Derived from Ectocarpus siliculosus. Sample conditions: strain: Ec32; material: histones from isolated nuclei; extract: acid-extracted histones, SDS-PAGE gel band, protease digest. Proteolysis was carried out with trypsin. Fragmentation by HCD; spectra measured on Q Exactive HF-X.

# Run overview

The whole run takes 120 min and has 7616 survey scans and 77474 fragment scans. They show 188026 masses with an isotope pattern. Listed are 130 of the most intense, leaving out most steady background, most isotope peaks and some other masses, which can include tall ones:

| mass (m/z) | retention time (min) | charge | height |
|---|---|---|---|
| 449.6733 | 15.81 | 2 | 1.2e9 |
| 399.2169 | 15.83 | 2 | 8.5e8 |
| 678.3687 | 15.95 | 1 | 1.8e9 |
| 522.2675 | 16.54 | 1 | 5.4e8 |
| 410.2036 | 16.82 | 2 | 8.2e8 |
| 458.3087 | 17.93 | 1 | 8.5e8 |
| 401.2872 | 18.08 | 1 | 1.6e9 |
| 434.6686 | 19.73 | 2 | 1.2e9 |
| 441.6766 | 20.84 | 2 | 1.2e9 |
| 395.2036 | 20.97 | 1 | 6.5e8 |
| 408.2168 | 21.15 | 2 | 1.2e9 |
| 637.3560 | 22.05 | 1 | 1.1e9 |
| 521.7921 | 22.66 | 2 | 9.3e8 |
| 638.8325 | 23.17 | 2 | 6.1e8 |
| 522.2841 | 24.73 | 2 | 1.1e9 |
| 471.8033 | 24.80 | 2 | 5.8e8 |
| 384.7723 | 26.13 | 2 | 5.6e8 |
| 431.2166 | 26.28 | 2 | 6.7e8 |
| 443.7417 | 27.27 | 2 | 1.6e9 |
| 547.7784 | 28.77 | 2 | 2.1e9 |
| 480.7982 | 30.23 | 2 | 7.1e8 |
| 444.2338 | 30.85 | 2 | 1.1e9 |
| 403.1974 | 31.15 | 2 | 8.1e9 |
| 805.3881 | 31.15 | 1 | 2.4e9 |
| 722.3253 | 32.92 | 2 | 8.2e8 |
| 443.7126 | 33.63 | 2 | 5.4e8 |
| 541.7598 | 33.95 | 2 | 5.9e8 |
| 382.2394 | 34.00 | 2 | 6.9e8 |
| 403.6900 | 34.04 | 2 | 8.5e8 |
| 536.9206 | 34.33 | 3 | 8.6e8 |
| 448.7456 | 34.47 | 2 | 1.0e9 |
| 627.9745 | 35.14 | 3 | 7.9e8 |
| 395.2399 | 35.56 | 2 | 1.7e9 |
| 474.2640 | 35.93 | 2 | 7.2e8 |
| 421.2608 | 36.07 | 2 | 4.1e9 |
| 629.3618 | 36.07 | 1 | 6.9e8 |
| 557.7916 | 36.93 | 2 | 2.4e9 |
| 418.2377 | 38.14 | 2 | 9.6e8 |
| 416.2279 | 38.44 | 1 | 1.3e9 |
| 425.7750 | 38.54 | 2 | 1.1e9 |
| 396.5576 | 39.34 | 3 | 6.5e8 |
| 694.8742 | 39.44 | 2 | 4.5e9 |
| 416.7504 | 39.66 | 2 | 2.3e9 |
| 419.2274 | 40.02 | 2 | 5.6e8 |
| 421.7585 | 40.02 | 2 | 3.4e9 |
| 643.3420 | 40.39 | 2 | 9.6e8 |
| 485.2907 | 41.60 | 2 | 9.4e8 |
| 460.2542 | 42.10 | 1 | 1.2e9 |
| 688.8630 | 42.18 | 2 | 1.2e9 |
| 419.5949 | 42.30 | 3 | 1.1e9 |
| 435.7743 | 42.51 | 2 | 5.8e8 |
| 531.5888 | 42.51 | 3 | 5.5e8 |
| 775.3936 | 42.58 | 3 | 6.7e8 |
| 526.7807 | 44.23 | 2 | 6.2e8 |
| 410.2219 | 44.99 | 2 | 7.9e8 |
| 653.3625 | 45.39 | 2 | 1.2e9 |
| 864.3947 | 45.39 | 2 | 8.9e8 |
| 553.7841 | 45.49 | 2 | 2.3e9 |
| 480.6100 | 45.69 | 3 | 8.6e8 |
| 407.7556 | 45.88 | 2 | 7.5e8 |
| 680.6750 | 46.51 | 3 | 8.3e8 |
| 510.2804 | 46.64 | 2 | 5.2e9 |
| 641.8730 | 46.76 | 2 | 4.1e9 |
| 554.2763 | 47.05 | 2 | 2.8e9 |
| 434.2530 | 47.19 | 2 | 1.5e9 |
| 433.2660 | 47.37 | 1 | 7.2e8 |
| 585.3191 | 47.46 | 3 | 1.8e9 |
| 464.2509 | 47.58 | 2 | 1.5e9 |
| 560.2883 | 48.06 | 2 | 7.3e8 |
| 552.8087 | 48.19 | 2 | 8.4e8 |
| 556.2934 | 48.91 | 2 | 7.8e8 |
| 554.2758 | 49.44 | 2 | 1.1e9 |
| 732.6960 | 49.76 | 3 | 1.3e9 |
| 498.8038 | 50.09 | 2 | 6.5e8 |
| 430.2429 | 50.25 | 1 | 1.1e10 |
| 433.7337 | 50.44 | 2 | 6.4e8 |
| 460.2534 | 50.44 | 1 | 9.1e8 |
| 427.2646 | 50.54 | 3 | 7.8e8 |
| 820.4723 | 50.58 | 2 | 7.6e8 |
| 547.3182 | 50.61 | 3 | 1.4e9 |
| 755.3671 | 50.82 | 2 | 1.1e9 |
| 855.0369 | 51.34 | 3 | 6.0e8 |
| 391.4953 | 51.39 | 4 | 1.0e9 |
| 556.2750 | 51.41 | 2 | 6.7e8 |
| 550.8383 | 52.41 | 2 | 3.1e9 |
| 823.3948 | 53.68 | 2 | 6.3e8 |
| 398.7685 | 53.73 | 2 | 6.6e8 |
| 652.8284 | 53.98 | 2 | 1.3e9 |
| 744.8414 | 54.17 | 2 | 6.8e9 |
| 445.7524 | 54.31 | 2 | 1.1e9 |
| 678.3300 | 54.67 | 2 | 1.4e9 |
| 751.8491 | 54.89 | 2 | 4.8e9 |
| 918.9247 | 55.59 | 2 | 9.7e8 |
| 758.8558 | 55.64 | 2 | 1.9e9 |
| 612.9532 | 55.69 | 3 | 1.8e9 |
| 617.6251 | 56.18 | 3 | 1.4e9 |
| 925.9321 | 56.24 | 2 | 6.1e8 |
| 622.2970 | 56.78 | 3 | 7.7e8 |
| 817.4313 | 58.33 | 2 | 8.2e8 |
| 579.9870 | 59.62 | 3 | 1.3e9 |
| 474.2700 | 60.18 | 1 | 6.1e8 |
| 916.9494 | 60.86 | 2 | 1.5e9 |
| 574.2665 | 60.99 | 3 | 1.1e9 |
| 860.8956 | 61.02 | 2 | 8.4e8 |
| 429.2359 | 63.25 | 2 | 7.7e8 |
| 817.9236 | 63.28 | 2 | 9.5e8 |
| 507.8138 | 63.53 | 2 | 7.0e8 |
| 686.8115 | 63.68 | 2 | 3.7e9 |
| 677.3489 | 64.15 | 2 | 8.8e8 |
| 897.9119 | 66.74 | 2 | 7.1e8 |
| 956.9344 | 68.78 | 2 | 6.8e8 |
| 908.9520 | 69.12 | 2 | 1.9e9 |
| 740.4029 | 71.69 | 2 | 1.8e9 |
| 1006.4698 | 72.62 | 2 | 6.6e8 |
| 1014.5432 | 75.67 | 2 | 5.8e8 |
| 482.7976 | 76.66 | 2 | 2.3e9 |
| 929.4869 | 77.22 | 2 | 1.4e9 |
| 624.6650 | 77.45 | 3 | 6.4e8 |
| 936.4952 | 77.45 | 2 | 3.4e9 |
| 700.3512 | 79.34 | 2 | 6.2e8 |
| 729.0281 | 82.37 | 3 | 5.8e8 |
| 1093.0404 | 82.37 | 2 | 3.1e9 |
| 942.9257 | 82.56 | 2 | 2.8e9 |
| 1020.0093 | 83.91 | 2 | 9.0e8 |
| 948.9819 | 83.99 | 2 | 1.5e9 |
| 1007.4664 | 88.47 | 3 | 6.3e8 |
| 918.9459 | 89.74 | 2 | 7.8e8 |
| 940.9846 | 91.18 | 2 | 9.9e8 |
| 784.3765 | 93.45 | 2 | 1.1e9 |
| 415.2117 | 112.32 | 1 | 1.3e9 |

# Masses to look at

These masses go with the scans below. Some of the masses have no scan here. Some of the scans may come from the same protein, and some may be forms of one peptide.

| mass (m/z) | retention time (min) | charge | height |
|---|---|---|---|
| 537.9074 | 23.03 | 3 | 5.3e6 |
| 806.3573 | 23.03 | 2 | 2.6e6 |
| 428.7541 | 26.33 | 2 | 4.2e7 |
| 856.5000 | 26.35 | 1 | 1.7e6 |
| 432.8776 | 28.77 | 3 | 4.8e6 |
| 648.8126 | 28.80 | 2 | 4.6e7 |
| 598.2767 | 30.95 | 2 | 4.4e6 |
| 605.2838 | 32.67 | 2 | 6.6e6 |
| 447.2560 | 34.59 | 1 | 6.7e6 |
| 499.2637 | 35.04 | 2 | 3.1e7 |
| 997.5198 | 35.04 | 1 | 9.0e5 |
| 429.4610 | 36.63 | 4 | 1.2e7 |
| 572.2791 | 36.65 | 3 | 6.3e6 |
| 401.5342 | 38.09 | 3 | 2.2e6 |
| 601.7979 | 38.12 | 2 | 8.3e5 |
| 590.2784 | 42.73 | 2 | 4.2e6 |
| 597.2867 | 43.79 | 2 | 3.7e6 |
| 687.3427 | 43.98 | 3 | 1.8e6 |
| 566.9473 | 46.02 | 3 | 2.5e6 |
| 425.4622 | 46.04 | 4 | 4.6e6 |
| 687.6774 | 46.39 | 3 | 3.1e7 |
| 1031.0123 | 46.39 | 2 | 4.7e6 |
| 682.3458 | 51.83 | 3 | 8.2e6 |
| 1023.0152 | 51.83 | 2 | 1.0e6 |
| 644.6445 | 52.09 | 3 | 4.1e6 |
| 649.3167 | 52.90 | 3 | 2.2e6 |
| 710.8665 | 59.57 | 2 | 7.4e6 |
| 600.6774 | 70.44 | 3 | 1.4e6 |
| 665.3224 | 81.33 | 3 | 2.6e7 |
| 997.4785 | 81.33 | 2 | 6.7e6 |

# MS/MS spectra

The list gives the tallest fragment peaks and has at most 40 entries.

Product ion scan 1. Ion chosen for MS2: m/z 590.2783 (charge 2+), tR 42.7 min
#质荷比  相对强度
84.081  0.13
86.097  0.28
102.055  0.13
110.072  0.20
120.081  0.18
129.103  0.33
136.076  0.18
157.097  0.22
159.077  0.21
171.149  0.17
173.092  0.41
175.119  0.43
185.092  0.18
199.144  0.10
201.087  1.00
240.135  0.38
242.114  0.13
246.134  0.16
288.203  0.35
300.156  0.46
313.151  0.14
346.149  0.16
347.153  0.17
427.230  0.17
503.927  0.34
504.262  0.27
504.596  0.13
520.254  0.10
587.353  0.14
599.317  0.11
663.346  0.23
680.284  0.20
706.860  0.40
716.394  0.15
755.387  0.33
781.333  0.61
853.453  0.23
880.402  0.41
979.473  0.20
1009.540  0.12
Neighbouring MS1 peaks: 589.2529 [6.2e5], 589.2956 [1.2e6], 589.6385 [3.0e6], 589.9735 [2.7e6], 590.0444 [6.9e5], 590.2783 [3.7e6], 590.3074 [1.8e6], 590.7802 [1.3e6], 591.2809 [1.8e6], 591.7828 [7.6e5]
Peptide call: AEVVTC(cam)MVDR
Posterior probability: 99%
Protein: Mannitol 1-phosphate dehydrogenase (MPDH1, D7FMJ8)
Matched peaks:
immonium E: 102.06
a(2)+: 173.09
y(1)+: 175.12
b(2)+: 201.09
b(3)+: 300.16
y(4)+: 520.25
y(5)+: 680.28
y(6)+: 781.33
y(7)+: 880.40
y(8)+: 979.47
Another precursor seems to contribute: ASVPSGASTGVHEAVELR [z=3] - b(2)+ 159.08, y(2)+ 288.20, y(5)+ 587.35, y(6)+ 716.39, y(7)+ 853.45, y(9)+ 1009.54

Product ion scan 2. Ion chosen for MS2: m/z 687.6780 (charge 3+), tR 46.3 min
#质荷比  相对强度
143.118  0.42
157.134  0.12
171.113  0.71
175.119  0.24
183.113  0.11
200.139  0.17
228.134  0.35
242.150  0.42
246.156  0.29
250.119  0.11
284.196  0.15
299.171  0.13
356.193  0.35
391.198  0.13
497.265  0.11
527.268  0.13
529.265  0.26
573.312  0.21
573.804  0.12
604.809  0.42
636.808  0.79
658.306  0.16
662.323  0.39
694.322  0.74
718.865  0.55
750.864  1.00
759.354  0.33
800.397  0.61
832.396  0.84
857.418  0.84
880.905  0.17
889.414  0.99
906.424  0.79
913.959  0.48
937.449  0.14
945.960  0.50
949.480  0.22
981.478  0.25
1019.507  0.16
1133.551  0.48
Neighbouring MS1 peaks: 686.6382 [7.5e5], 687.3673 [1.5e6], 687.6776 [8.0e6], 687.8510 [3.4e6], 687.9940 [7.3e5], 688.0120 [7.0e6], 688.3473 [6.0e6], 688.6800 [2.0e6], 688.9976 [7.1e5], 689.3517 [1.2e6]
Peptide call: VALNYLDSQPRPGQM(ox)EAR
Posterior probability: 99%
Protein: Mannitol 1-phosphate dehydrogenase (MPDH1, D7FMJ8)
Matched peaks:
a(2)+: 143.12
b(2)+: 171.11
y(1)+: 175.12
int(LN-CO): 200.14
int(LN): 228.13
y(2)+: 246.16
b(3)+: 284.20
int(ALN): 299.17
int(LNY): 391.20
y(9)-CH4SO++: 497.27
y(9)++: 529.27
y(11)-CH4SO++: 604.81
y(11)++: 636.81
y(12)-CH4SO++: 662.32
y(12)++: 694.32
y(13)-CH4SO++: 718.87
y(13)++: 750.86
y(14)-CH4SO++: 800.40
y(14)++: 832.40
y(15)-CH4SO++: 857.42
y(15)-NH3++: 880.91
y(15)++: 889.41
y(16)-CH4SO++: 913.96
y(16)-NH3++: 937.45
y(16)++: 945.96
y(17)-CH4SO++: 949.48
y(17)++: 981.48
Another precursor seems to contribute: LQNIFTMGHGTR [z=2] - b(2)+ 242.15, b(3)+ 356.19, y(5)+ 527.27, y(6)+ 658.31, y(7)+ 759.35, y(8)+ 906.42, y(9)+ 1019.51, y(10)+ 1133.55

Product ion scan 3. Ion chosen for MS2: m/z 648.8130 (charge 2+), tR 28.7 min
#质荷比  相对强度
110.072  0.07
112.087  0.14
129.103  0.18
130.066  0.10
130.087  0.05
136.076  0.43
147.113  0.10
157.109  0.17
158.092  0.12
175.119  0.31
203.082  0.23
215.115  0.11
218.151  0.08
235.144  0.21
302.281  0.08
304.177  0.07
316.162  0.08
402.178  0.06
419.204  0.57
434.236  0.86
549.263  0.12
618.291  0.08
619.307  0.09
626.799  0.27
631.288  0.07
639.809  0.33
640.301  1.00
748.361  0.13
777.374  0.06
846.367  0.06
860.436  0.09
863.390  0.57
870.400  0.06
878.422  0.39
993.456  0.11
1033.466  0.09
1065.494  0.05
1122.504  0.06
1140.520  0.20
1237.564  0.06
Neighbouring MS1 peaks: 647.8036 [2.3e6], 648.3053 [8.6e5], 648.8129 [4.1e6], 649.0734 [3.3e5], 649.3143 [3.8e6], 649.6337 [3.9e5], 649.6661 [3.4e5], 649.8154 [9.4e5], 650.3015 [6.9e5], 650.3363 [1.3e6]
Peptide call: RFDTVEDTTGR
Posterior probability: 99%
Protein: Mannitol 1-phosphate dehydrogenase (MPDH1, D7FMJ8)
Matched peaks:
immonium R-NH3: 112.09
y(1)-H2O+: 157.11
y(1)-NH3+: 158.09
y(1)+: 175.12
y(2)-NH3+: 215.12
b(2)+: 304.18
y(3)-NH3+: 316.16
b(3)-NH3+: 402.18
b(3)+: 419.20
y(4)+: 434.24
y(5)+: 549.26
parent-H2O++: 639.81
parent-NH3++: 640.30
b(6)+: 748.36
y(7)+: 777.37
b(7)-NH3+: 846.37
b(7)+: 863.39
y(8)+: 878.42
y(9)+: 993.46
b(9)+: 1065.49
b(10)+: 1122.50
y(10)+: 1140.52

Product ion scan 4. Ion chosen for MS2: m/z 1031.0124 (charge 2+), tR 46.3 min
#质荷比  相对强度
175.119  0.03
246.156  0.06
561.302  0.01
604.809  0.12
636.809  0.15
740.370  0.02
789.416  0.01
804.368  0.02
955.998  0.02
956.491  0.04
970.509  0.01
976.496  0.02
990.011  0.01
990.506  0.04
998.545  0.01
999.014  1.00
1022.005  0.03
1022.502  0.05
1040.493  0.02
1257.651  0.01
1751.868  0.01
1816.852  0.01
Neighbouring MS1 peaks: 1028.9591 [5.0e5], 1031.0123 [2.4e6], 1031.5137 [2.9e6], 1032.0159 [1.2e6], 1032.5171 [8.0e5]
Same neutral mass as scan 2, in a different charge state and at about the same time. The peaks in common include scan 2's y(1)+, y(2)+ and y(11)++.
Peptide call: VALNYLDSQPRPGQM(ox)EAR
Posterior probability: 90%
Protein: Mannitol 1-phosphate dehydrogenase (MPDH1, D7FMJ8)
Matched peaks:
y(1)+: 175.12
y(2)+: 246.16
b(5)+: 561.30
y(11)-CH4SO++: 604.81
y(11)++: 636.81
y(7)-CH4SO+: 740.37
b(7)+: 789.42
y(7)+: 804.37
parent-CH4SO++: 999.01
parent-H2O++: 1022.01
parent-NH3++: 1022.50
y(9)-NH3+: 1040.49
b(11)+: 1257.65
b(16)-CH4SO+: 1751.87

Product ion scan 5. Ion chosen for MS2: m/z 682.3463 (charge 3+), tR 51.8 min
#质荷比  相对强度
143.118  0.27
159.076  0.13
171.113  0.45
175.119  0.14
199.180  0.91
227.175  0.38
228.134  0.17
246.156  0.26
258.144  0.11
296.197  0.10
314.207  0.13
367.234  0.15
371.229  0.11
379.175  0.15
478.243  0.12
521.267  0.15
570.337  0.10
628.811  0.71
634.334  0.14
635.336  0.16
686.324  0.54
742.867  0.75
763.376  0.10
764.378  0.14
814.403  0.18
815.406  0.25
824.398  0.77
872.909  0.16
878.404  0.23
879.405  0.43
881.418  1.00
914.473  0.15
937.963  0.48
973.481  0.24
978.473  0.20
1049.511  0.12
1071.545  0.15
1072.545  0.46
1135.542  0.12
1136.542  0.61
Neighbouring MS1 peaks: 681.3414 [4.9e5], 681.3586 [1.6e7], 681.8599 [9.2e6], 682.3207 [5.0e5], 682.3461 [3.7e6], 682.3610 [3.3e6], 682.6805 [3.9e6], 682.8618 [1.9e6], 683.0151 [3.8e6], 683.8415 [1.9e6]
Relative to scan 4, the neutral mass is about 15.99 Da lighter. The peaks in common include that scan's y(1)+ and y(2)+. Shifted by that mass, divided by the ion's charge: scan 4's y(11)++ to 628.81.
Peptide call: VALNYLDSQPRPGQMEAR
Posterior probability: 99%
Protein: Mannitol 1-phosphate dehydrogenase (MPDH1, D7FMJ8)
Matched peaks:
a(2)+: 143.12
b(2)+: 171.11
y(1)+: 175.12
int(LN): 228.13
y(2)+: 246.16
y(9)++: 521.27
y(11)++: 628.81
y(12)++: 686.32
y(13)++: 742.87
y(14)++: 824.40
y(15)-NH3++: 872.91
y(15)++: 881.42
y(16)++: 937.96
y(17)++: 973.48
Another precursor seems to contribute: LISAVDEGVVGM(ox)R [z=2] - b(2)+ 227.18, b(3)+ 314.21, y(3)+ 379.18, y(4)+ 478.24, y(6)+ 634.33, y(7)+ 763.38, y(8)+ 878.40, y(11)+ 1135.54

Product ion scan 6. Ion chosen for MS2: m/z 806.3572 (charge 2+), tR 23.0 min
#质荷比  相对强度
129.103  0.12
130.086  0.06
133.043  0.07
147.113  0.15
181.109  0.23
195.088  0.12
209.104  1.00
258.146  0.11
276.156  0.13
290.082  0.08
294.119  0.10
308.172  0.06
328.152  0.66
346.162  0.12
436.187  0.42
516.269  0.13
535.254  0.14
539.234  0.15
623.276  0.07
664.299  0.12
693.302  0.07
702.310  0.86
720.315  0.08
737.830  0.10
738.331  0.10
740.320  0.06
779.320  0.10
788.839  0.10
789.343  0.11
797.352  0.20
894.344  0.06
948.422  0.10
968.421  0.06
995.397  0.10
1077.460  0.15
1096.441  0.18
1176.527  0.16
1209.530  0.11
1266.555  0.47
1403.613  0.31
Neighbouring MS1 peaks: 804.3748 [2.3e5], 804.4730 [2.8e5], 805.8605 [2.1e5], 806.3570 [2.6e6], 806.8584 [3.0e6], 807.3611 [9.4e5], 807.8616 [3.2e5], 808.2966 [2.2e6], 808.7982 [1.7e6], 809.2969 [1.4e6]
Peptide call: HAHGLTTDDEVC(cam)EK
Posterior probability: 99%
Protein: Mannitol 1-phosphate dehydrogenase (MPDH1, D7FMJ8)
Matched peaks:
y(1)-H2O+: 129.10
y(1)-NH3+: 130.09
immonium C(cam): 133.04
y(1)+: 147.11
a(2)+: 181.11
int(HG): 195.09
b(2)+: 209.10
y(2)-H2O+: 258.15
y(2)+: 276.16
int(C(cam)E): 290.08
int(HGL): 308.17
b(3)-H2O+: 328.15
b(3)+: 346.16
y(3)+: 436.19
b(5)+: 516.27
y(4)+: 535.25
b(10)++: 539.23
y(5)+: 664.30
y(12)-H2O++: 693.30
y(12)++: 702.31
y(13)++: 737.83
y(13)++ 13C: 738.33
y(6)+: 779.32
parent-H2O++: 797.35
y(7)+: 894.34
b(9)+: 948.42
y(8)+: 995.40
b(10)+: 1077.46
y(9)+: 1096.44
b(11)+: 1176.53
y(10)+: 1209.53
y(11)+: 1266.56
y(12)+: 1403.61

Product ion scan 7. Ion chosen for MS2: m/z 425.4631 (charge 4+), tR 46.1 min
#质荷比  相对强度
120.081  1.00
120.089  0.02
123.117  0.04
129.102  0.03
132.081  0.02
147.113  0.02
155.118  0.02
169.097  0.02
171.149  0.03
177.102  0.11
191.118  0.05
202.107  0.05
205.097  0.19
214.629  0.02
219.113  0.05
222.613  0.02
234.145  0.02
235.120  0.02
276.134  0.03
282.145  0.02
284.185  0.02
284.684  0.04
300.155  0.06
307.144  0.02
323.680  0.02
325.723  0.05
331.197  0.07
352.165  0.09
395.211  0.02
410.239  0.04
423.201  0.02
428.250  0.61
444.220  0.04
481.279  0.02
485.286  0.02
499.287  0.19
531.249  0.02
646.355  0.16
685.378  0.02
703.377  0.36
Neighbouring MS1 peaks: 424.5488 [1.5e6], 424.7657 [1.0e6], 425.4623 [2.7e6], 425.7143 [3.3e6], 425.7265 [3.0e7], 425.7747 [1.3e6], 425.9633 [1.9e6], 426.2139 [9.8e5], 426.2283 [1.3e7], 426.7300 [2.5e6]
Peptide call: VVMPHFDVDKSPGDR
Posterior probability: 60%
Protein: Mannitol 1-phosphate dehydrogenase (MPDH1, D7FMJ8), if the peptide is right
Matched peaks:
immonium F: 120.08
a(2)+: 171.15
y(4)++: 222.61
y(4)+: 444.22
y(5)+: 531.25
Another precursor seems to contribute: FGFAPPSK [z=2] - y(1)+ 147.11, b(2)+ 205.10, y(2)+ 234.15, y(3)+ 331.20, b(3)+ 352.17, b(4)+ 423.20, y(4)+ 428.25, y(5)+ 499.29, y(6)+ 646.36, y(7)+ 703.38

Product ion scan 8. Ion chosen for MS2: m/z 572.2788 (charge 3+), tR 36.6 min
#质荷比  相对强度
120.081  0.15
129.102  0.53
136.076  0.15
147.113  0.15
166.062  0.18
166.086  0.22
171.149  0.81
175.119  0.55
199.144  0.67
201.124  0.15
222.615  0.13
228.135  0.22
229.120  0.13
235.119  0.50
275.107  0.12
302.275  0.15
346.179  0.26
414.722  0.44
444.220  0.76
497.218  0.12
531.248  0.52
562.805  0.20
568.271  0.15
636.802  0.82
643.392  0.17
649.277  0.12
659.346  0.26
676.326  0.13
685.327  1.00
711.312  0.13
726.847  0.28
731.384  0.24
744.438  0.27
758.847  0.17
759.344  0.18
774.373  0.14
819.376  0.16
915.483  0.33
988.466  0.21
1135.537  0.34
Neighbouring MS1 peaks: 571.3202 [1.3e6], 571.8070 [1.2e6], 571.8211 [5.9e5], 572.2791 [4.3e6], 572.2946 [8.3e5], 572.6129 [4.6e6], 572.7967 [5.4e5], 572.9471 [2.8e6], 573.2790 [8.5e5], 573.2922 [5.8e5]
Peptide call: VVM(ox)PHFDVDKSPGDR
Posterior probability: 99%
Protein: Mannitol 1-phosphate dehydrogenase (MPDH1, D7FMJ8)
Matched peaks:
immonium F: 120.08
a(2)+: 171.15
y(1)+: 175.12
b(2)+: 199.14
y(4)++: 222.62
int(PH): 235.12
b(3)+: 346.18
y(4)+: 444.22
y(5)+: 531.25
y(10)++: 568.27
y(11)++: 636.80
y(6)+: 659.35
b(12)-NH3++: 676.33
y(12)++: 685.33
int(PHFDVD): 711.31
y(13)-CH4SO++: 726.85
y(13)++: 758.85
y(13)++ 13C: 759.34
y(7)+: 774.37
y(9)+: 988.47
y(10)+: 1135.54

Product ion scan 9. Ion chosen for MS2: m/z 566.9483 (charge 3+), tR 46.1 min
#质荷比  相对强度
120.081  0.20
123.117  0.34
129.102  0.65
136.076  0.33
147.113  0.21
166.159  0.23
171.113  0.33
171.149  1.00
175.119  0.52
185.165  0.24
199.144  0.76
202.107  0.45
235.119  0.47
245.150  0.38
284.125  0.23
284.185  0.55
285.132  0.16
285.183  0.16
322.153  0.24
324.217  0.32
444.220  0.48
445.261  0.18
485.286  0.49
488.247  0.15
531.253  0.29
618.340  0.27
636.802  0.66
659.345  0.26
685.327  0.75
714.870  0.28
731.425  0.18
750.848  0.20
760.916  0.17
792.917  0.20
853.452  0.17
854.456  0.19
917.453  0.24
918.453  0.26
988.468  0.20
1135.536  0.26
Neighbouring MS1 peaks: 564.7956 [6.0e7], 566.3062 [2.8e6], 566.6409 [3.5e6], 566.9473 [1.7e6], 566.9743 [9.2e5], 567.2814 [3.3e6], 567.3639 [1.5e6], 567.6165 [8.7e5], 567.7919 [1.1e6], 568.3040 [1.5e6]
Relative to scan 8, this peptide measures about 15.99 Da lighter. Recurring here: that scan's y(1)+, y(4)+, y(5)+, y(6)+, y(9)+, y(10)+, y(11)++ and y(12)++. Shifted by that mass, divided by the ion's charge: that scan's y(13)++ to 750.85.
Peptide call: VVMPHFDVDKSPGDR
Posterior probability: 99%
Protein: Mannitol 1-phosphate dehydrogenase (MPDH1, D7FMJ8)
Matched peaks:
immonium F: 120.08
a(2)+: 171.15
y(1)+: 175.12
b(2)+: 199.14
int(PH): 235.12
int(HF): 285.13
y(4)+: 444.22
y(5)+: 531.25
y(11)++: 636.80
y(6)+: 659.35
y(12)++: 685.33
y(13)++: 750.85
y(9)+: 988.47
y(10)+: 1135.54

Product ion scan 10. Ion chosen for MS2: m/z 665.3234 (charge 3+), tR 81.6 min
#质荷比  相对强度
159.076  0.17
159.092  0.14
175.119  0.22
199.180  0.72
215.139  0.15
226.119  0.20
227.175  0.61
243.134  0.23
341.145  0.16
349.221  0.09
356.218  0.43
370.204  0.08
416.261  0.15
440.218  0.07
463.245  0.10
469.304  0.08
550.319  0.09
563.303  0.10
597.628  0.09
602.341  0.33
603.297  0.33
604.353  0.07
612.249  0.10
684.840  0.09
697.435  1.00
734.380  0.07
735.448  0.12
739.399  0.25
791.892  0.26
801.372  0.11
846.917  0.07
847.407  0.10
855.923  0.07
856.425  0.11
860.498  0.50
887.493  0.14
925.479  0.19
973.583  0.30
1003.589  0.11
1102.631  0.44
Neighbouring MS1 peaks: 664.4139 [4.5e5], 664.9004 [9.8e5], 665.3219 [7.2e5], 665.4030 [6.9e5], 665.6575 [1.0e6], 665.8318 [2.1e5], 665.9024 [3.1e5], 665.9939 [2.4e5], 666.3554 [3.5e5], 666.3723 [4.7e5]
Peptide call: DAPQDVQDSIWHWAVAR
Posterior probability: 99%
Protein: Mannitol 1-phosphate dehydrogenase (MPDH1, D7FMJ8)
Matched peaks:
a(2)+: 159.08
immonium W: 159.09
y(1)+: 175.12
int(PQD): 341.15
y(6)++: 370.20
y(4)+: 416.26
y(7)++: 463.25
y(9)++: 563.30
y(5)+: 602.34
y(15)+++: 603.30
y(11)++: 684.84
y(12)++: 734.38
y(6)+: 739.40
y(13)++: 791.89
y(14)-H2O++: 846.92
y(14)-NH3++: 847.41
y(14)++: 855.92
y(14)++ 13C: 856.43
y(7)+: 925.48
Another precursor seems to contribute: LLELYPNVLVR [z=2] - b(2)+ 227.18, b(3)+ 356.22, b(4)+ 469.30, y(6)+ 697.44, y(7)+ 860.50, y(8)+ 973.58, y(9)+ 1102.63

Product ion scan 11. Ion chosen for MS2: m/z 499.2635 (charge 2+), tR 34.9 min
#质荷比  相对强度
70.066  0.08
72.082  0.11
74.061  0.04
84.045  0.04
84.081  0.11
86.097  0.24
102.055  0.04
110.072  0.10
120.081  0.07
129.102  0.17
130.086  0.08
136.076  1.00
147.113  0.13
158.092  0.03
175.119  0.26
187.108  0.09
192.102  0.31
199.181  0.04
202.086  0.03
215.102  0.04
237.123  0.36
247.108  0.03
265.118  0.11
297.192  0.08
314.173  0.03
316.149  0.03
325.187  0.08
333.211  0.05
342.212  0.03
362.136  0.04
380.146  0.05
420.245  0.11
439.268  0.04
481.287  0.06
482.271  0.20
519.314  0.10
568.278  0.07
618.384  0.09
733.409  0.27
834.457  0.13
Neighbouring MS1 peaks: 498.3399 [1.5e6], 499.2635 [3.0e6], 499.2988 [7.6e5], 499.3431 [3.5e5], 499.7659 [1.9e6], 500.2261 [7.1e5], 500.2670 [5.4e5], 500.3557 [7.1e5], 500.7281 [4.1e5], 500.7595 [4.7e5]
Peptide call: YTDVVSSVK
Posterior probability: 99%
Protein: Mannitol 1-phosphate dehydrogenase (MPDH1, D7FMJ8)
Matched peaks:
immonium V: 72.08
immonium T: 74.06
immonium K-NH3: 84.08
y(1)-H2O+: 129.10
y(1)-NH3+: 130.09
immonium Y: 136.08
y(1)+: 147.11
int(VS): 187.11
int(DV): 215.10
a(2)+: 237.12
b(2)-H2O+: 247.11
b(2)+: 265.12
int(DVV): 314.17
int(TDV): 316.15
y(3)+: 333.21
b(3)-H2O+: 362.14
b(3)+: 380.15
y(4)+: 420.25
y(5)+: 519.31
y(6)+: 618.38
y(7)+: 733.41
y(8)+: 834.46

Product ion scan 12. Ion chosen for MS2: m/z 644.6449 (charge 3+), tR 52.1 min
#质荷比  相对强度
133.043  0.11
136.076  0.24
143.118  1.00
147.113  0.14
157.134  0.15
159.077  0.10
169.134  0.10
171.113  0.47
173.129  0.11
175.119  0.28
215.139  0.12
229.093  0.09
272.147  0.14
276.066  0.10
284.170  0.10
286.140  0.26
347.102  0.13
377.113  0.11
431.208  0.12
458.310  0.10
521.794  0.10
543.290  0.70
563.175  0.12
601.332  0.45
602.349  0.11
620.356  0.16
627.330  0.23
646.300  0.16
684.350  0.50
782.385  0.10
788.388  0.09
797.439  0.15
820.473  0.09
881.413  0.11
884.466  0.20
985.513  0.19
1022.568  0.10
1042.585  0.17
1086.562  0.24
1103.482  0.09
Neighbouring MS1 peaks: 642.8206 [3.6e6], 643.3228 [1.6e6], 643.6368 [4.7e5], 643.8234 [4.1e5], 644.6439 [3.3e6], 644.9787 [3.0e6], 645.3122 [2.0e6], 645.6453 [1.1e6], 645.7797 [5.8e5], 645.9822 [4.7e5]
Peptide call: AVDAC(cam)DTLTTSLGPVM(ox)HK
Posterior probability: 99%
Protein: Mannitol 1-phosphate dehydrogenase (MPDH1, D7FMJ8)
Matched peaks:
immonium C(cam): 133.04
a(2)+: 143.12
y(1)+: 147.11
b(2)+: 171.11
int(TL): 215.14
int(C(cam)D): 276.07
y(2)+: 284.17
b(3)+: 286.14
int(DAC(cam)): 347.10
int(C(cam)DT): 377.11
y(3)+: 431.21
y(6)-CH4SO+: 620.36
y(5)+: 627.33
y(6)+: 684.35
y(7)+: 797.44
y(8)-CH4SO+: 820.47
y(16)++: 881.41
y(8)+: 884.47
y(9)+: 985.51
y(10)-CH4SO+: 1022.57
y(10)+: 1086.56

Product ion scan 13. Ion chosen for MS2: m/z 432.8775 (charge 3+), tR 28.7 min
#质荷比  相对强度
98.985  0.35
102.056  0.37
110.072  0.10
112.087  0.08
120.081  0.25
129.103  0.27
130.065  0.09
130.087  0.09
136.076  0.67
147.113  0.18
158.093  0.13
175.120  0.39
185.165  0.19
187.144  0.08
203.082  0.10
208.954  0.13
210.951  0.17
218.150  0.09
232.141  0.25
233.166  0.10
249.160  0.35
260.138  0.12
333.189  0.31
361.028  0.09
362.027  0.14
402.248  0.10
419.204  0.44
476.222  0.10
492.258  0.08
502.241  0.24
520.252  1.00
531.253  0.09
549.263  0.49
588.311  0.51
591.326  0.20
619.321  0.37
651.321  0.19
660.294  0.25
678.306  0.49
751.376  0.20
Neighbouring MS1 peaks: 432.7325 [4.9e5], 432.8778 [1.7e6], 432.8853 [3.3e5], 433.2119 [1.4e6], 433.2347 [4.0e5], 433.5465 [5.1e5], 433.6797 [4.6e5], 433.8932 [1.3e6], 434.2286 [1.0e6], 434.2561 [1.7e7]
Same neutral mass as scan 3, at another charge and at about the same time. Recurring here: scan 3's b(3)+, y(1)+ and y(5)+.
Peptide call: RFDTVEDTTGR
Posterior probability: 99%
Protein: Mannitol 1-phosphate dehydrogenase (MPDH1, D7FMJ8)
Matched peaks:
immonium E: 102.06
immonium R-NH3: 112.09
immonium F: 120.08
y(1)-NH3+: 158.09
y(1)+: 175.12
y(2)+: 232.14
y(3)+: 333.19
b(3)+: 419.20
a(4)+: 492.26
b(4)-H2O+: 502.24
b(4)+: 520.25
y(5)-H2O+: 531.25
y(5)+: 549.26
a(5)+: 591.33
b(5)+: 619.32
y(6)-H2O+: 660.29
y(6)+: 678.31

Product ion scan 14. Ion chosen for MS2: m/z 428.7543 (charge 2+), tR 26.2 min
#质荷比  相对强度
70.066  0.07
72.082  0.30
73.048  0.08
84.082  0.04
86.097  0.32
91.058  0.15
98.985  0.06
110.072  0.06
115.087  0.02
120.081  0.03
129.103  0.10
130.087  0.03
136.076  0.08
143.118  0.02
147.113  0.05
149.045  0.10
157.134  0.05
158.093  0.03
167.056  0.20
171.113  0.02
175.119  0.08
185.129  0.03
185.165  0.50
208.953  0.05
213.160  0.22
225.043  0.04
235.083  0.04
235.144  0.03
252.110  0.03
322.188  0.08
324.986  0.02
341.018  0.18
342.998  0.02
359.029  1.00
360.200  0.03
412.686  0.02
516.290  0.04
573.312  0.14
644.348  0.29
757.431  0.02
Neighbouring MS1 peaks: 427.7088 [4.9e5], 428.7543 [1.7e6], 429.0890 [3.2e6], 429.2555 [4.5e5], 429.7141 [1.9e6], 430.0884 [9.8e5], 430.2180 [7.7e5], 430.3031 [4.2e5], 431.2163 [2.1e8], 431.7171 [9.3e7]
Peptide call: VLAGGVANR
Posterior probability: 99%
Protein: Mannitol 1-phosphate dehydrogenase (MPDH1, D7FMJ8)
Matched peaks:
immonium V: 72.08
immonium L/I: 86.10
int(VA-CO): 143.12
int(LA-CO): 157.13
y(1)-NH3+: 158.09
int(VA): 171.11
y(1)+: 175.12
int(LA): 185.13
a(2)+: 185.17
b(2)+: 213.16
y(3)+: 360.20
y(5)+: 516.29
y(6)+: 573.31
y(7)+: 644.35
y(8)+: 757.43

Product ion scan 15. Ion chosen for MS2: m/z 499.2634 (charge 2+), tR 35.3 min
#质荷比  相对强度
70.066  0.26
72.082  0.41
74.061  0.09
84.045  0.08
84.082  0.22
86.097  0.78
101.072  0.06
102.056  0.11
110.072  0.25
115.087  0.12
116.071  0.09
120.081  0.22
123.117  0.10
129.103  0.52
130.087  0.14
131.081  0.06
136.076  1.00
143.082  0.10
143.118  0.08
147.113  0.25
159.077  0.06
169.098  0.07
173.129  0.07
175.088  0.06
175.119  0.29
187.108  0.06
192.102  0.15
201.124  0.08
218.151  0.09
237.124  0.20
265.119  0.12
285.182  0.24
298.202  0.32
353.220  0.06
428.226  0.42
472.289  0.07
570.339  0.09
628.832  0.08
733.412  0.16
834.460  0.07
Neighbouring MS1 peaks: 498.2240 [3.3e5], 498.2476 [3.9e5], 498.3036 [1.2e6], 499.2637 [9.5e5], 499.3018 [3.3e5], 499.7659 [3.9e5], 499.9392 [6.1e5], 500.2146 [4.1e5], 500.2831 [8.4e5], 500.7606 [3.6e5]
The same precursor as scan 11 and at about the same time. Shared peaks include scan 11's b(2)+, y(1)+, y(7)+ and y(8)+.
Peptide call: YTDVVSSVK
Posterior probability: 90%
Protein: Mannitol 1-phosphate dehydrogenase (MPDH1, D7FMJ8)
Matched peaks:
immonium V: 72.08
immonium T: 74.06
immonium K-NH3: 84.08
y(1)-H2O+: 129.10
y(1)-NH3+: 130.09
immonium Y: 136.08
y(1)+: 147.11
a(2)+: 237.12
b(2)+: 265.12
y(7)+: 733.41
y(8)+: 834.46

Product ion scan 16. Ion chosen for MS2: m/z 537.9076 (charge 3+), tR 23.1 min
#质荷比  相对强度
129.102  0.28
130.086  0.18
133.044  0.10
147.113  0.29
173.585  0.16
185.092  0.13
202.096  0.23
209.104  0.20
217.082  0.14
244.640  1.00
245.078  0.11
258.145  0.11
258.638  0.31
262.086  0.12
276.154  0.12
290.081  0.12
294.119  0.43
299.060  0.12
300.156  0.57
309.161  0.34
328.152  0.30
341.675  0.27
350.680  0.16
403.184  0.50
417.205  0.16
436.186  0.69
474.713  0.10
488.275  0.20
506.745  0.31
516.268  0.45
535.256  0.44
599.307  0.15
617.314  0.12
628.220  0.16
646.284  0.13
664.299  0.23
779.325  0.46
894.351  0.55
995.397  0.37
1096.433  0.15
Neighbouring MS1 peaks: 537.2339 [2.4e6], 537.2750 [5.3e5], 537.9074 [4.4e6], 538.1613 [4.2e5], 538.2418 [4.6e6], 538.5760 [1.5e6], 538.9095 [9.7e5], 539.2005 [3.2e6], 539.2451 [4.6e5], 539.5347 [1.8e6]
Same neutral mass as scan 6, in a different charge state and at about the same time. The peaks in common include that scan's y(1)+, y(2)+, y(3)+, y(4)+, y(5)+, y(6)+, y(7)+ and y(8)+.
Peptide call: HAHGLTTDDEVC(cam)EK
Posterior probability: 99%
Protein: Mannitol 1-phosphate dehydrogenase (MPDH1, D7FMJ8)
Matched peaks:
y(1)-H2O+: 129.10
y(1)-NH3+: 130.09
immonium C(cam): 133.04
y(1)+: 147.11
b(3)++: 173.59
b(4)++: 202.10
b(2)+: 209.10
int(TD): 217.08
int(DE): 245.08
y(2)-H2O+: 258.15
b(5)++: 258.64
int(C(cam)E-CO): 262.09
y(2)+: 276.15
int(C(cam)E): 290.08
b(6)-H2O++: 300.16
b(6)++: 309.16
b(3)-H2O+: 328.15
b(7)-H2O++: 350.68
b(4)+: 403.18
y(3)+: 436.19
b(9)++: 474.71
a(5)+: 488.28
b(5)+: 516.27
y(4)+: 535.26
b(6)-H2O+: 599.31
b(6)+: 617.31
y(5)-H2O+: 646.28
y(5)+: 664.30
y(6)+: 779.33
y(7)+: 894.35
y(8)+: 995.40

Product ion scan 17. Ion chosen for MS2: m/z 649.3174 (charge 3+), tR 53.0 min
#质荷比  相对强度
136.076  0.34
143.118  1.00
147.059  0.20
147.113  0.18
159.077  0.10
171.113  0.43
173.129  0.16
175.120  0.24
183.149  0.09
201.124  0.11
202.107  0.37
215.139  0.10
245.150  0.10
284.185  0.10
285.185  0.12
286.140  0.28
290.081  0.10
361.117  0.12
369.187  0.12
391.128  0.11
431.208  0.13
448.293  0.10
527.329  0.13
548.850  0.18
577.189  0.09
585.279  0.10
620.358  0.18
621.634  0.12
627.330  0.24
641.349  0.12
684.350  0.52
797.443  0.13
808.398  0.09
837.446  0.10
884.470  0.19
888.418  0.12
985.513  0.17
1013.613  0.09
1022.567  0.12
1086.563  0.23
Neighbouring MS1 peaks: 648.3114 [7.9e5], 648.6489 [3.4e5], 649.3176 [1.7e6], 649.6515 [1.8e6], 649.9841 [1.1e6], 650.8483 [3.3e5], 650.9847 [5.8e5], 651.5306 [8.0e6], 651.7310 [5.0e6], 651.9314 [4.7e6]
Compared with scan 12, this peptide measures about 14.02 Da heavier. Recurring here: that scan's y(1)+, y(3)+, y(5)+, y(6)+, y(7)+, y(8)+, y(9)+ and y(10)+. Shifted by that mass, divided by the ion's charge: that scan's y(16)++ to 888.42.
Peptide call: AVDAC(pam)DTLTTSLGPVM(ox)HK
Posterior probability: 60%
Alternative assignments: AVDAC(pam)DTLTTSLGPVMH(ox)K (prob. 10%)
Too few site-determining ions to place the modification firmly.
Protein: Mannitol 1-phosphate dehydrogenase (MPDH1, D7FMJ8), if the peptide is right
Matched peaks, taking the likeliest candidate:
a(2)+: 143.12
y(1)+: 147.11
b(2)+: 171.11
int(SL-CO): 173.13
int(SL): 201.12
int(TL): 215.14
b(3)+: 286.14
int(C(pam)D): 290.08
int(DAC(pam)): 361.12
int(C(pam)DT): 391.13
y(3)+: 431.21
y(5)+: 627.33
y(6)+: 684.35
y(7)+: 797.44
y(8)+: 884.47
y(16)++: 888.42
y(9)+: 985.51
y(10)-CH4SO+: 1022.57
y(10)+: 1086.56

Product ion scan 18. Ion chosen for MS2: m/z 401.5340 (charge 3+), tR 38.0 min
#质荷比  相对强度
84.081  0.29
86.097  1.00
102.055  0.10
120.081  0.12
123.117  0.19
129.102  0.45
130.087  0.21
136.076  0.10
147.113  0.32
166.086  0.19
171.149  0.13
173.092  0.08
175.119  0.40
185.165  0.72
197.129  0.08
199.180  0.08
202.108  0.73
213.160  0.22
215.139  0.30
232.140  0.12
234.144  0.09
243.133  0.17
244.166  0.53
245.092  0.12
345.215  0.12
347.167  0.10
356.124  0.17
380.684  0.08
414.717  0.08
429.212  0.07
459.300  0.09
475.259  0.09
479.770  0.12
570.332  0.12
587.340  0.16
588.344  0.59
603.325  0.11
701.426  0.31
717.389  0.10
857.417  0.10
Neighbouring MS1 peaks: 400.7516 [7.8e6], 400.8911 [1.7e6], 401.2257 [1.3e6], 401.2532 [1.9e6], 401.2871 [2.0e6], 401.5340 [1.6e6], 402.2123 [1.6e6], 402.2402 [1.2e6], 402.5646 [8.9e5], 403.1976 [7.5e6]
Against scan 8, this peptide measures about 512.23 Da lighter. Shifted by that mass, divided by the ion's charge: that scan's y(6)+ to 147.11 (y(1)+ here), y(11)++ to 380.68 (y(6)++ here), y(12)++ to 429.21 (y(7)++ here).
Peptide call: VVM(ox)PHFDVDK
Posterior probability: 90%
Protein: Mannitol 1-phosphate dehydrogenase (MPDH1, D7FMJ8)
Matched peaks:
immonium K-NH3: 84.08
immonium F: 120.08
y(1)-H2O+: 129.10
y(1)-NH3+: 130.09
y(1)+: 147.11
a(2)+: 171.15
y(6)++: 380.68
y(7)++: 429.21
y(7)+: 857.42

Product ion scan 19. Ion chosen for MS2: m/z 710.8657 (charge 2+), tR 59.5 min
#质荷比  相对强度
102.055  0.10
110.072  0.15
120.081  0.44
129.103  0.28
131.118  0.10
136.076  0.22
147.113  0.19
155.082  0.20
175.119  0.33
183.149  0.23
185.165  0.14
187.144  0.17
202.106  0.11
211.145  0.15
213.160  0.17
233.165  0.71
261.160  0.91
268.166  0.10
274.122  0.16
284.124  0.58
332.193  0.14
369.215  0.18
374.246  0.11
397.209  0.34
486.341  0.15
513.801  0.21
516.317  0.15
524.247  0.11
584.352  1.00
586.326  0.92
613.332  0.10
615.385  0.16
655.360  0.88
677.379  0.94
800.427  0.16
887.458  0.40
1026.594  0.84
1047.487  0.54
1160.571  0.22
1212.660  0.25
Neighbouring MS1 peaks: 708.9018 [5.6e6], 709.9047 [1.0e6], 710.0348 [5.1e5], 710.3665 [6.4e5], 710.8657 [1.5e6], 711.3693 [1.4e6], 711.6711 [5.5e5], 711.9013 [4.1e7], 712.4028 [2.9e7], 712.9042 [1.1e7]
Peptide call: LFIC(cam)STDPALQR
Posterior probability: 99%
Protein: Mannitol 1-phosphate dehydrogenase (MPDH1, D7FMJ8)
Matched peaks:
immonium F: 120.08
y(1)+: 175.12
a(2)+: 233.17
b(2)+: 261.16
int(DPA): 284.12
b(3)+: 374.25
int(DPAL): 397.21
y(9)++: 524.25
y(5)+: 584.35
y(7)+: 800.43
y(8)+: 887.46
y(9)+: 1047.49
y(10)+: 1160.57

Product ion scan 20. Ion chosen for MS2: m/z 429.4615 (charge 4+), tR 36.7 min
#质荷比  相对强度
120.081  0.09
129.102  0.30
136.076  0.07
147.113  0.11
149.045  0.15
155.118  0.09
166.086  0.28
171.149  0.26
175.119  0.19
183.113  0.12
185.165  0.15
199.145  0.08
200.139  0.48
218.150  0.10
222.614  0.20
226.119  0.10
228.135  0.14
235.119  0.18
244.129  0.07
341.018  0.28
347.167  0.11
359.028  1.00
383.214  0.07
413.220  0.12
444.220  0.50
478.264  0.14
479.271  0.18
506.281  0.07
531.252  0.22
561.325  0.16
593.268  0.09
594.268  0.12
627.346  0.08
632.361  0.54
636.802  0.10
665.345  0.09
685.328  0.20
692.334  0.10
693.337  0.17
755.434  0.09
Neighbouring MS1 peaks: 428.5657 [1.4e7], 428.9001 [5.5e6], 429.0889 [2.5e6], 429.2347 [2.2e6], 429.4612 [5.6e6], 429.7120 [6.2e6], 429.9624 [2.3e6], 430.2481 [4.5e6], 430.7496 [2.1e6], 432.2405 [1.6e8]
Same neutral mass as scan 8, in a different charge state and at about the same time. Recurring here: scan 8's b(2)+, y(1)+, y(4)+, y(4)++, y(5)+, y(11)++ and y(12)++.
Peptide call: VVM(ox)PHFDVDKSPGDR
Posterior probability: 99%
Protein: Mannitol 1-phosphate dehydrogenase (MPDH1, D7FMJ8)
Matched peaks:
immonium F: 120.08
a(2)+: 171.15
y(1)+: 175.12
b(2)+: 199.15
y(4)++: 222.61
y(3)+: 347.17
y(4)+: 444.22
y(5)+: 531.25
y(11)++: 636.80
y(12)++: 685.33

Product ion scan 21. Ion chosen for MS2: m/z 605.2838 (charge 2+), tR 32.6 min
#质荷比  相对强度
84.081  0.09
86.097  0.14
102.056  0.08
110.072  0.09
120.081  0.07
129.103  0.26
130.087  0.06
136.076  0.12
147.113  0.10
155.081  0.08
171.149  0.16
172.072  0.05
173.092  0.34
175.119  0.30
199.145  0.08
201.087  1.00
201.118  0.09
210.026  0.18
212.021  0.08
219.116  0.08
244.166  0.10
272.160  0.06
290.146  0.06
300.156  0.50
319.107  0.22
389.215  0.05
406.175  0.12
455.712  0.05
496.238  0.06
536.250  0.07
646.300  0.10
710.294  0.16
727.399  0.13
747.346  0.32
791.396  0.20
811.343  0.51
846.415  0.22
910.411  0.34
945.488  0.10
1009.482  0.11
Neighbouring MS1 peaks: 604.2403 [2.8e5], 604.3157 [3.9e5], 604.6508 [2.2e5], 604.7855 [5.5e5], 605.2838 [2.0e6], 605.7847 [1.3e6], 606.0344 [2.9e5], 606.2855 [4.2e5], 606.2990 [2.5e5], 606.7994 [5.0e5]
Compared with scan 1, the neutral mass is about 30.01 Da heavier. Recurring here: scan 1's b(2)+, b(3)+ and y(1)+. Moved by the same mass: scan 1's y(5)+ to 710.29, y(6)+ to 811.34, y(7)+ to 910.41, y(8)+ to 1009.48.
Peptide call: AEVVTC(pam)M(ox)VDR
Posterior probability: 90%
Protein: Mannitol 1-phosphate dehydrogenase (MPDH1, D7FMJ8)
Matched peaks:
immonium E: 102.06
int(VV-CO): 171.15
a(2)+: 173.09
y(1)+: 175.12
int(VV): 199.15
b(2)+: 201.09
a(3)+: 272.16
y(2)+: 290.15
b(3)+: 300.16
y(3)+: 389.22
y(6)++: 406.18
y(7)++: 455.71
y(8)-H2O++: 496.24
y(4)+: 536.25
y(5)-CH4SO+: 646.30
y(5)+: 710.29
y(6)-CH4SO+: 747.35
y(6)+: 811.34
y(7)-CH4SO+: 846.42
y(7)+: 910.41
y(8)-CH4SO+: 945.49
y(8)+: 1009.48

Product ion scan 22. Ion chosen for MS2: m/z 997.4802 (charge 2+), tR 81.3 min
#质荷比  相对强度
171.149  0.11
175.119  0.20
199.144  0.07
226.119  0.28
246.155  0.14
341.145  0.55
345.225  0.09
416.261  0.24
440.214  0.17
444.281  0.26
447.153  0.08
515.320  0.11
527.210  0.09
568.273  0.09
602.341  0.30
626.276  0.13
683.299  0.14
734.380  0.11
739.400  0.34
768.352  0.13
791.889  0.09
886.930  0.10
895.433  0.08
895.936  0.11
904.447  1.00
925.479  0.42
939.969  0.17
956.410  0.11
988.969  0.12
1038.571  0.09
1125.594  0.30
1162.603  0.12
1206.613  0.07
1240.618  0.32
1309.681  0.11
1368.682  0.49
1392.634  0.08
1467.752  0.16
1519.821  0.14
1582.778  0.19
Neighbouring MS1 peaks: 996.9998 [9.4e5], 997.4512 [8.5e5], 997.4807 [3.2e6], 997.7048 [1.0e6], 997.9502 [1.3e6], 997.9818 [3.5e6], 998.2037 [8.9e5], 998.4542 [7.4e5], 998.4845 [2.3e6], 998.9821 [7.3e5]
The same neutral mass as scan 10, in a different charge state and at about the same time. Shared peaks include that scan's y(1)+, y(4)+, y(5)+, y(6)+, y(7)+, y(12)++ and y(13)++.
Peptide call: DAPQDVQDSIWHWAVAR
Posterior probability: 99%
Protein: Mannitol 1-phosphate dehydrogenase (MPDH1, D7FMJ8)
Matched peaks:
y(1)+: 175.12
int(PQ): 226.12
y(2)+: 246.16
int(PQD): 341.15
y(3)+: 345.23
y(4)+: 416.26
int(PQDV): 440.21
b(5)+: 527.21
int(PQDVQ): 568.27
y(5)+: 602.34
b(6)+: 626.28
int(PQDVQD): 683.30
y(12)++: 734.38
y(6)+: 739.40
y(13)++: 791.89
y(15)-H2O++: 895.43
y(15)-NH3++: 895.94
y(15)++: 904.45
y(7)+: 925.48
y(16)++: 939.97
parent-NH3++: 988.97
y(8)+: 1038.57
y(9)+: 1125.59
y(10)+: 1240.62
y(11)+: 1368.68
y(12)+: 1467.75
y(13)+: 1582.78

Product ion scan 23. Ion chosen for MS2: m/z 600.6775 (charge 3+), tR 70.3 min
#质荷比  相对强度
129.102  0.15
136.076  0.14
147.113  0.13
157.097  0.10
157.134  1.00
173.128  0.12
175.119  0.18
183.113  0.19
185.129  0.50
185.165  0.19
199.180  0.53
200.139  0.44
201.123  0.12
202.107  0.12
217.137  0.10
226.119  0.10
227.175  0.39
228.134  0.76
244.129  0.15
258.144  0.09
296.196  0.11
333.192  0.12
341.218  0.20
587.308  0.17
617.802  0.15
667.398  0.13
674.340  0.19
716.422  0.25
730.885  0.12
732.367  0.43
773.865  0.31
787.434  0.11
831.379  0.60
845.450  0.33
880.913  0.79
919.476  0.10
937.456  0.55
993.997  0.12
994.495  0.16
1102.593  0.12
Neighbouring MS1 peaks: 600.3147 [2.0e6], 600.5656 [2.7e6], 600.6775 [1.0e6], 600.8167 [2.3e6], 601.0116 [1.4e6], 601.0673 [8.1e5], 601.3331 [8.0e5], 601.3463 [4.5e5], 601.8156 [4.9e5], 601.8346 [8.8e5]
Peptide call: LLLILWEHDHEIIR
Posterior probability: 99%
Protein: Mannitol 1-phosphate dehydrogenase (MPDH1, D7FMJ8)
Matched peaks:
y(1)+: 175.12
a(2)+: 199.18
b(2)+: 227.18
y(9)++: 617.80
y(10)++: 674.34
y(11)++: 730.89
y(12)++: 787.43
y(7)+: 919.48

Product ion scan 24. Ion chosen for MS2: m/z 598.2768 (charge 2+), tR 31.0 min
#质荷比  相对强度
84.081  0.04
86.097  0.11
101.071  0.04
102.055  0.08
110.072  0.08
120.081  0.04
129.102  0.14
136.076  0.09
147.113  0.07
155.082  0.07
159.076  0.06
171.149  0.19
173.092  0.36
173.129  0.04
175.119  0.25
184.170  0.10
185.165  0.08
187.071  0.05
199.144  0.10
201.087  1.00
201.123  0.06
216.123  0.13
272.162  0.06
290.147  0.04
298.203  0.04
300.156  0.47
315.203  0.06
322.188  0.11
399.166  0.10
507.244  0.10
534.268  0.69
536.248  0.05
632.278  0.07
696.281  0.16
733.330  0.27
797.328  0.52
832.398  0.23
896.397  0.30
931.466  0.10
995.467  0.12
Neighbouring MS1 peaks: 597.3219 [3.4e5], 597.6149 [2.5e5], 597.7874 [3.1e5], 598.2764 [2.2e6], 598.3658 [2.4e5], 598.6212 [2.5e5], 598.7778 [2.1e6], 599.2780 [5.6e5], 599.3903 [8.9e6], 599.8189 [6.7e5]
Relative to scan 21, this peptide measures about 14.01 Da lighter. Recurring here: scan 21's b(2)+, b(3)+, y(1)+, y(2)+ and y(4)+. Moved by the same mass, divided by the ion's charge: that scan's y(5)+ to 696.28, y(6)+ to 797.33, y(6)++ to 399.17, y(7)+ to 896.40, y(8)+ to 995.47.
Peptide call: AEVVTC(cam)M(ox)VDR
Posterior probability: 99%
Protein: Mannitol 1-phosphate dehydrogenase (MPDH1, D7FMJ8)
Matched peaks:
immonium E: 102.06
int(VV-CO): 171.15
a(2)+: 173.09
int(VT-CO): 173.13
y(1)+: 175.12
int(VV): 199.14
b(2)+: 201.09
int(VT): 201.12
a(3)+: 272.16
y(2)+: 290.15
b(3)+: 300.16
y(6)++: 399.17
y(4)+: 536.25
y(5)-CH4SO+: 632.28
y(5)+: 696.28
y(6)-CH4SO+: 733.33
y(6)+: 797.33
y(7)-CH4SO+: 832.40
y(7)+: 896.40
y(8)-CH4SO+: 931.47
y(8)+: 995.47

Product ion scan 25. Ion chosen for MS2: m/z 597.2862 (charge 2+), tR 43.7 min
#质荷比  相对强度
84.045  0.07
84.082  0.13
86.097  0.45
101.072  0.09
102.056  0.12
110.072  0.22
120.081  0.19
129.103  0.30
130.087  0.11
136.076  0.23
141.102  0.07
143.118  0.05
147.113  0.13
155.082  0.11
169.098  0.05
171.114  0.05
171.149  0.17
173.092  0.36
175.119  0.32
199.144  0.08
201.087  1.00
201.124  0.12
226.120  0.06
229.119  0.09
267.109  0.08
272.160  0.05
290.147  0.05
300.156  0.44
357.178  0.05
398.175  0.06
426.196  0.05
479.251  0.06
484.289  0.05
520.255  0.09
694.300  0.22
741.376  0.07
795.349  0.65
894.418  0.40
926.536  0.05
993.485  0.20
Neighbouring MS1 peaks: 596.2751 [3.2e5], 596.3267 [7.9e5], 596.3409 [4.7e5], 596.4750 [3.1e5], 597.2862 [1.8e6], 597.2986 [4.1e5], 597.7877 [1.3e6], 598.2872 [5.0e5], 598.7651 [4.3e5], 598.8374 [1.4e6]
Compared with scan 1, this peptide measures about 14.02 Da heavier. The peaks in common include that scan's b(2)+, b(3)+, y(1)+ and y(4)+. Moved by the same mass: that scan's y(5)+ to 694.30, y(6)+ to 795.35, y(7)+ to 894.42, y(8)+ to 993.49.
Peptide call: AEVVTC(pam)MVDR
Posterior probability: 90%
Protein: Mannitol 1-phosphate dehydrogenase (MPDH1, D7FMJ8)
Matched peaks:
immonium E-H2O: 84.05
immonium E: 102.06
int(VV-CO): 171.15
a(2)+: 173.09
y(1)+: 175.12
int(VV): 199.14
b(2)+: 201.09
int(VT): 201.12
int(EV): 229.12
a(3)+: 272.16
y(2)+: 290.15
b(3)+: 300.16
y(6)++: 398.18
y(4)+: 520.26
y(5)+: 694.30
y(6)+: 795.35
y(7)+: 894.42
y(8)+: 993.49

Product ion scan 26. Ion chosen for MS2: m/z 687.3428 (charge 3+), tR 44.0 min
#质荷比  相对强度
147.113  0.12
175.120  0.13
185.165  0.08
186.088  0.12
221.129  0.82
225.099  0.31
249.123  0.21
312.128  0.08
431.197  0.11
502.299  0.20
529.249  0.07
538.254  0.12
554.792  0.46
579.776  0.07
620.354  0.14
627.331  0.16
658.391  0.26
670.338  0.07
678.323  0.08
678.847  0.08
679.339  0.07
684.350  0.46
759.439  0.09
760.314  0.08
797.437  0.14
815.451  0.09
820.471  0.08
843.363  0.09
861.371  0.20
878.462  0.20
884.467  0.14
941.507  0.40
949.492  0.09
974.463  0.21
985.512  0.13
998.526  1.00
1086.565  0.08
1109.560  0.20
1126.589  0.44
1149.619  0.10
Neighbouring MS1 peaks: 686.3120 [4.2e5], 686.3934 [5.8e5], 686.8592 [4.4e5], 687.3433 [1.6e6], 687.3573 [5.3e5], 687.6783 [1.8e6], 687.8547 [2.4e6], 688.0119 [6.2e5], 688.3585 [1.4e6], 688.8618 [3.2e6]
Compared with scan 12, the neutral mass is about 128.09 Da heavier. The peaks in common include that scan's y(1)+, y(5)+, y(6)+, y(7)+, y(8)+, y(9)+ and y(10)+.
Peptide call: KAVDAC(cam)DTLTTSLGPVM(ox)HK
Posterior probability: 90%
Protein: Mannitol 1-phosphate dehydrogenase (MPDH1, D7FMJ8)
Matched peaks:
y(1)+: 147.11
b(8)++: 431.20
b(10)-H2O++: 529.25
b(10)++: 538.25
b(11)-H2O++: 579.78
y(6)-CH4SO+: 620.35
y(5)+: 627.33
y(6)+: 684.35
y(7)+: 797.44
y(8)-CH4SO+: 820.47
b(8)-H2O+: 843.36
b(8)+: 861.37
y(8)+: 884.47
b(9)+: 974.46
y(9)+: 985.51
y(10)+: 1086.57

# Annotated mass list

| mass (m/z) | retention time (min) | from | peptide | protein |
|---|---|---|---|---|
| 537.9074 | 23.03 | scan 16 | HAHGLTTDDEVC(cam)EK | MPDH1 |
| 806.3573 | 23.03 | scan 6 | HAHGLTTDDEVC(cam)EK | MPDH1 |
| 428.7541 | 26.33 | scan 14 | VLAGGVANR | MPDH1 |
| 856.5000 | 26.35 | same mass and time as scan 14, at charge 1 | VLAGGVANR | MPDH1 |
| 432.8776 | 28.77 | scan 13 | RFDTVEDTTGR | MPDH1 |
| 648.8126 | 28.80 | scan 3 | RFDTVEDTTGR | MPDH1 |
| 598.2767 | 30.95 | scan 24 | AEVVTC(cam)M(ox)VDR | MPDH1 |
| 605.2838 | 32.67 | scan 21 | AEVVTC(pam)M(ox)VDR | MPDH1 |
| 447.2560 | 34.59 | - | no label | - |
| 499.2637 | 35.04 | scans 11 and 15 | YTDVVSSVK | MPDH1 |
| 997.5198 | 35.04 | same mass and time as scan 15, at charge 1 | YTDVVSSVK | MPDH1 |
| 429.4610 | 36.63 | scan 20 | VVM(ox)PHFDVDKSPGDR | MPDH1 |
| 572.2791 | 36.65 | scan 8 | VVM(ox)PHFDVDKSPGDR | MPDH1 |
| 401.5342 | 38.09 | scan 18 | VVM(ox)PHFDVDK | MPDH1 |
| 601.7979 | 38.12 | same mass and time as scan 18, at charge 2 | VVM(ox)PHFDVDK | MPDH1 |
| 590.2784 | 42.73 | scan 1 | AEVVTC(cam)MVDR | MPDH1 |
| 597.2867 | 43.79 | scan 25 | AEVVTC(pam)MVDR | MPDH1 |
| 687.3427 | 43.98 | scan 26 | KAVDAC(cam)DTLTTSLGPVM(ox)HK | MPDH1 |
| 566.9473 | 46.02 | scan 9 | VVMPHFDVDKSPGDR | MPDH1 |
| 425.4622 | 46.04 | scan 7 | VVMPHFDVDKSPGDR (uncertain) | MPDH1, if the peptide is right |
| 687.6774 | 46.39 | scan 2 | VALNYLDSQPRPGQM(ox)EAR | MPDH1 |
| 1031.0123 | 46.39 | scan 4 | VALNYLDSQPRPGQM(ox)EAR | MPDH1 |
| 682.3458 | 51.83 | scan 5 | VALNYLDSQPRPGQMEAR | MPDH1 |
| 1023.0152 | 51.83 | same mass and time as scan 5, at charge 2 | VALNYLDSQPRPGQMEAR | MPDH1 |
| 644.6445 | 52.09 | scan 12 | AVDAC(cam)DTLTTSLGPVM(ox)HK | MPDH1 |
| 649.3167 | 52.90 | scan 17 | AVDAC(pam)DTLTTSLGPVM(ox)HK (uncertain) | MPDH1, if the peptide is right |
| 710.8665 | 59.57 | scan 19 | LFIC(cam)STDPALQR | MPDH1 |
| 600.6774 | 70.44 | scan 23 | LLLILWEHDHEIIR | MPDH1 |
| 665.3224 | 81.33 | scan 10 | DAPQDVQDSIWHWAVAR | MPDH1 |
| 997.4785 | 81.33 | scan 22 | DAPQDVQDSIWHWAVAR | MPDH1 |

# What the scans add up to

- Scans 1, 2, 3, 4, 5, 6, 8, 9, 10, 11, 12, 13, 14, 15, 16, 18, 19, 20, 21, 22, 23, 24, 25 and 26: 13 peptides of Mannitol 1-phosphate dehydrogenase (MPDH1, D7FMJ8). These scans cover residues 221-266, 290-299, 392-436, 447-466, 473-490 and 499-507 of its 525 residues. Scans 7 and 17 may belong here too.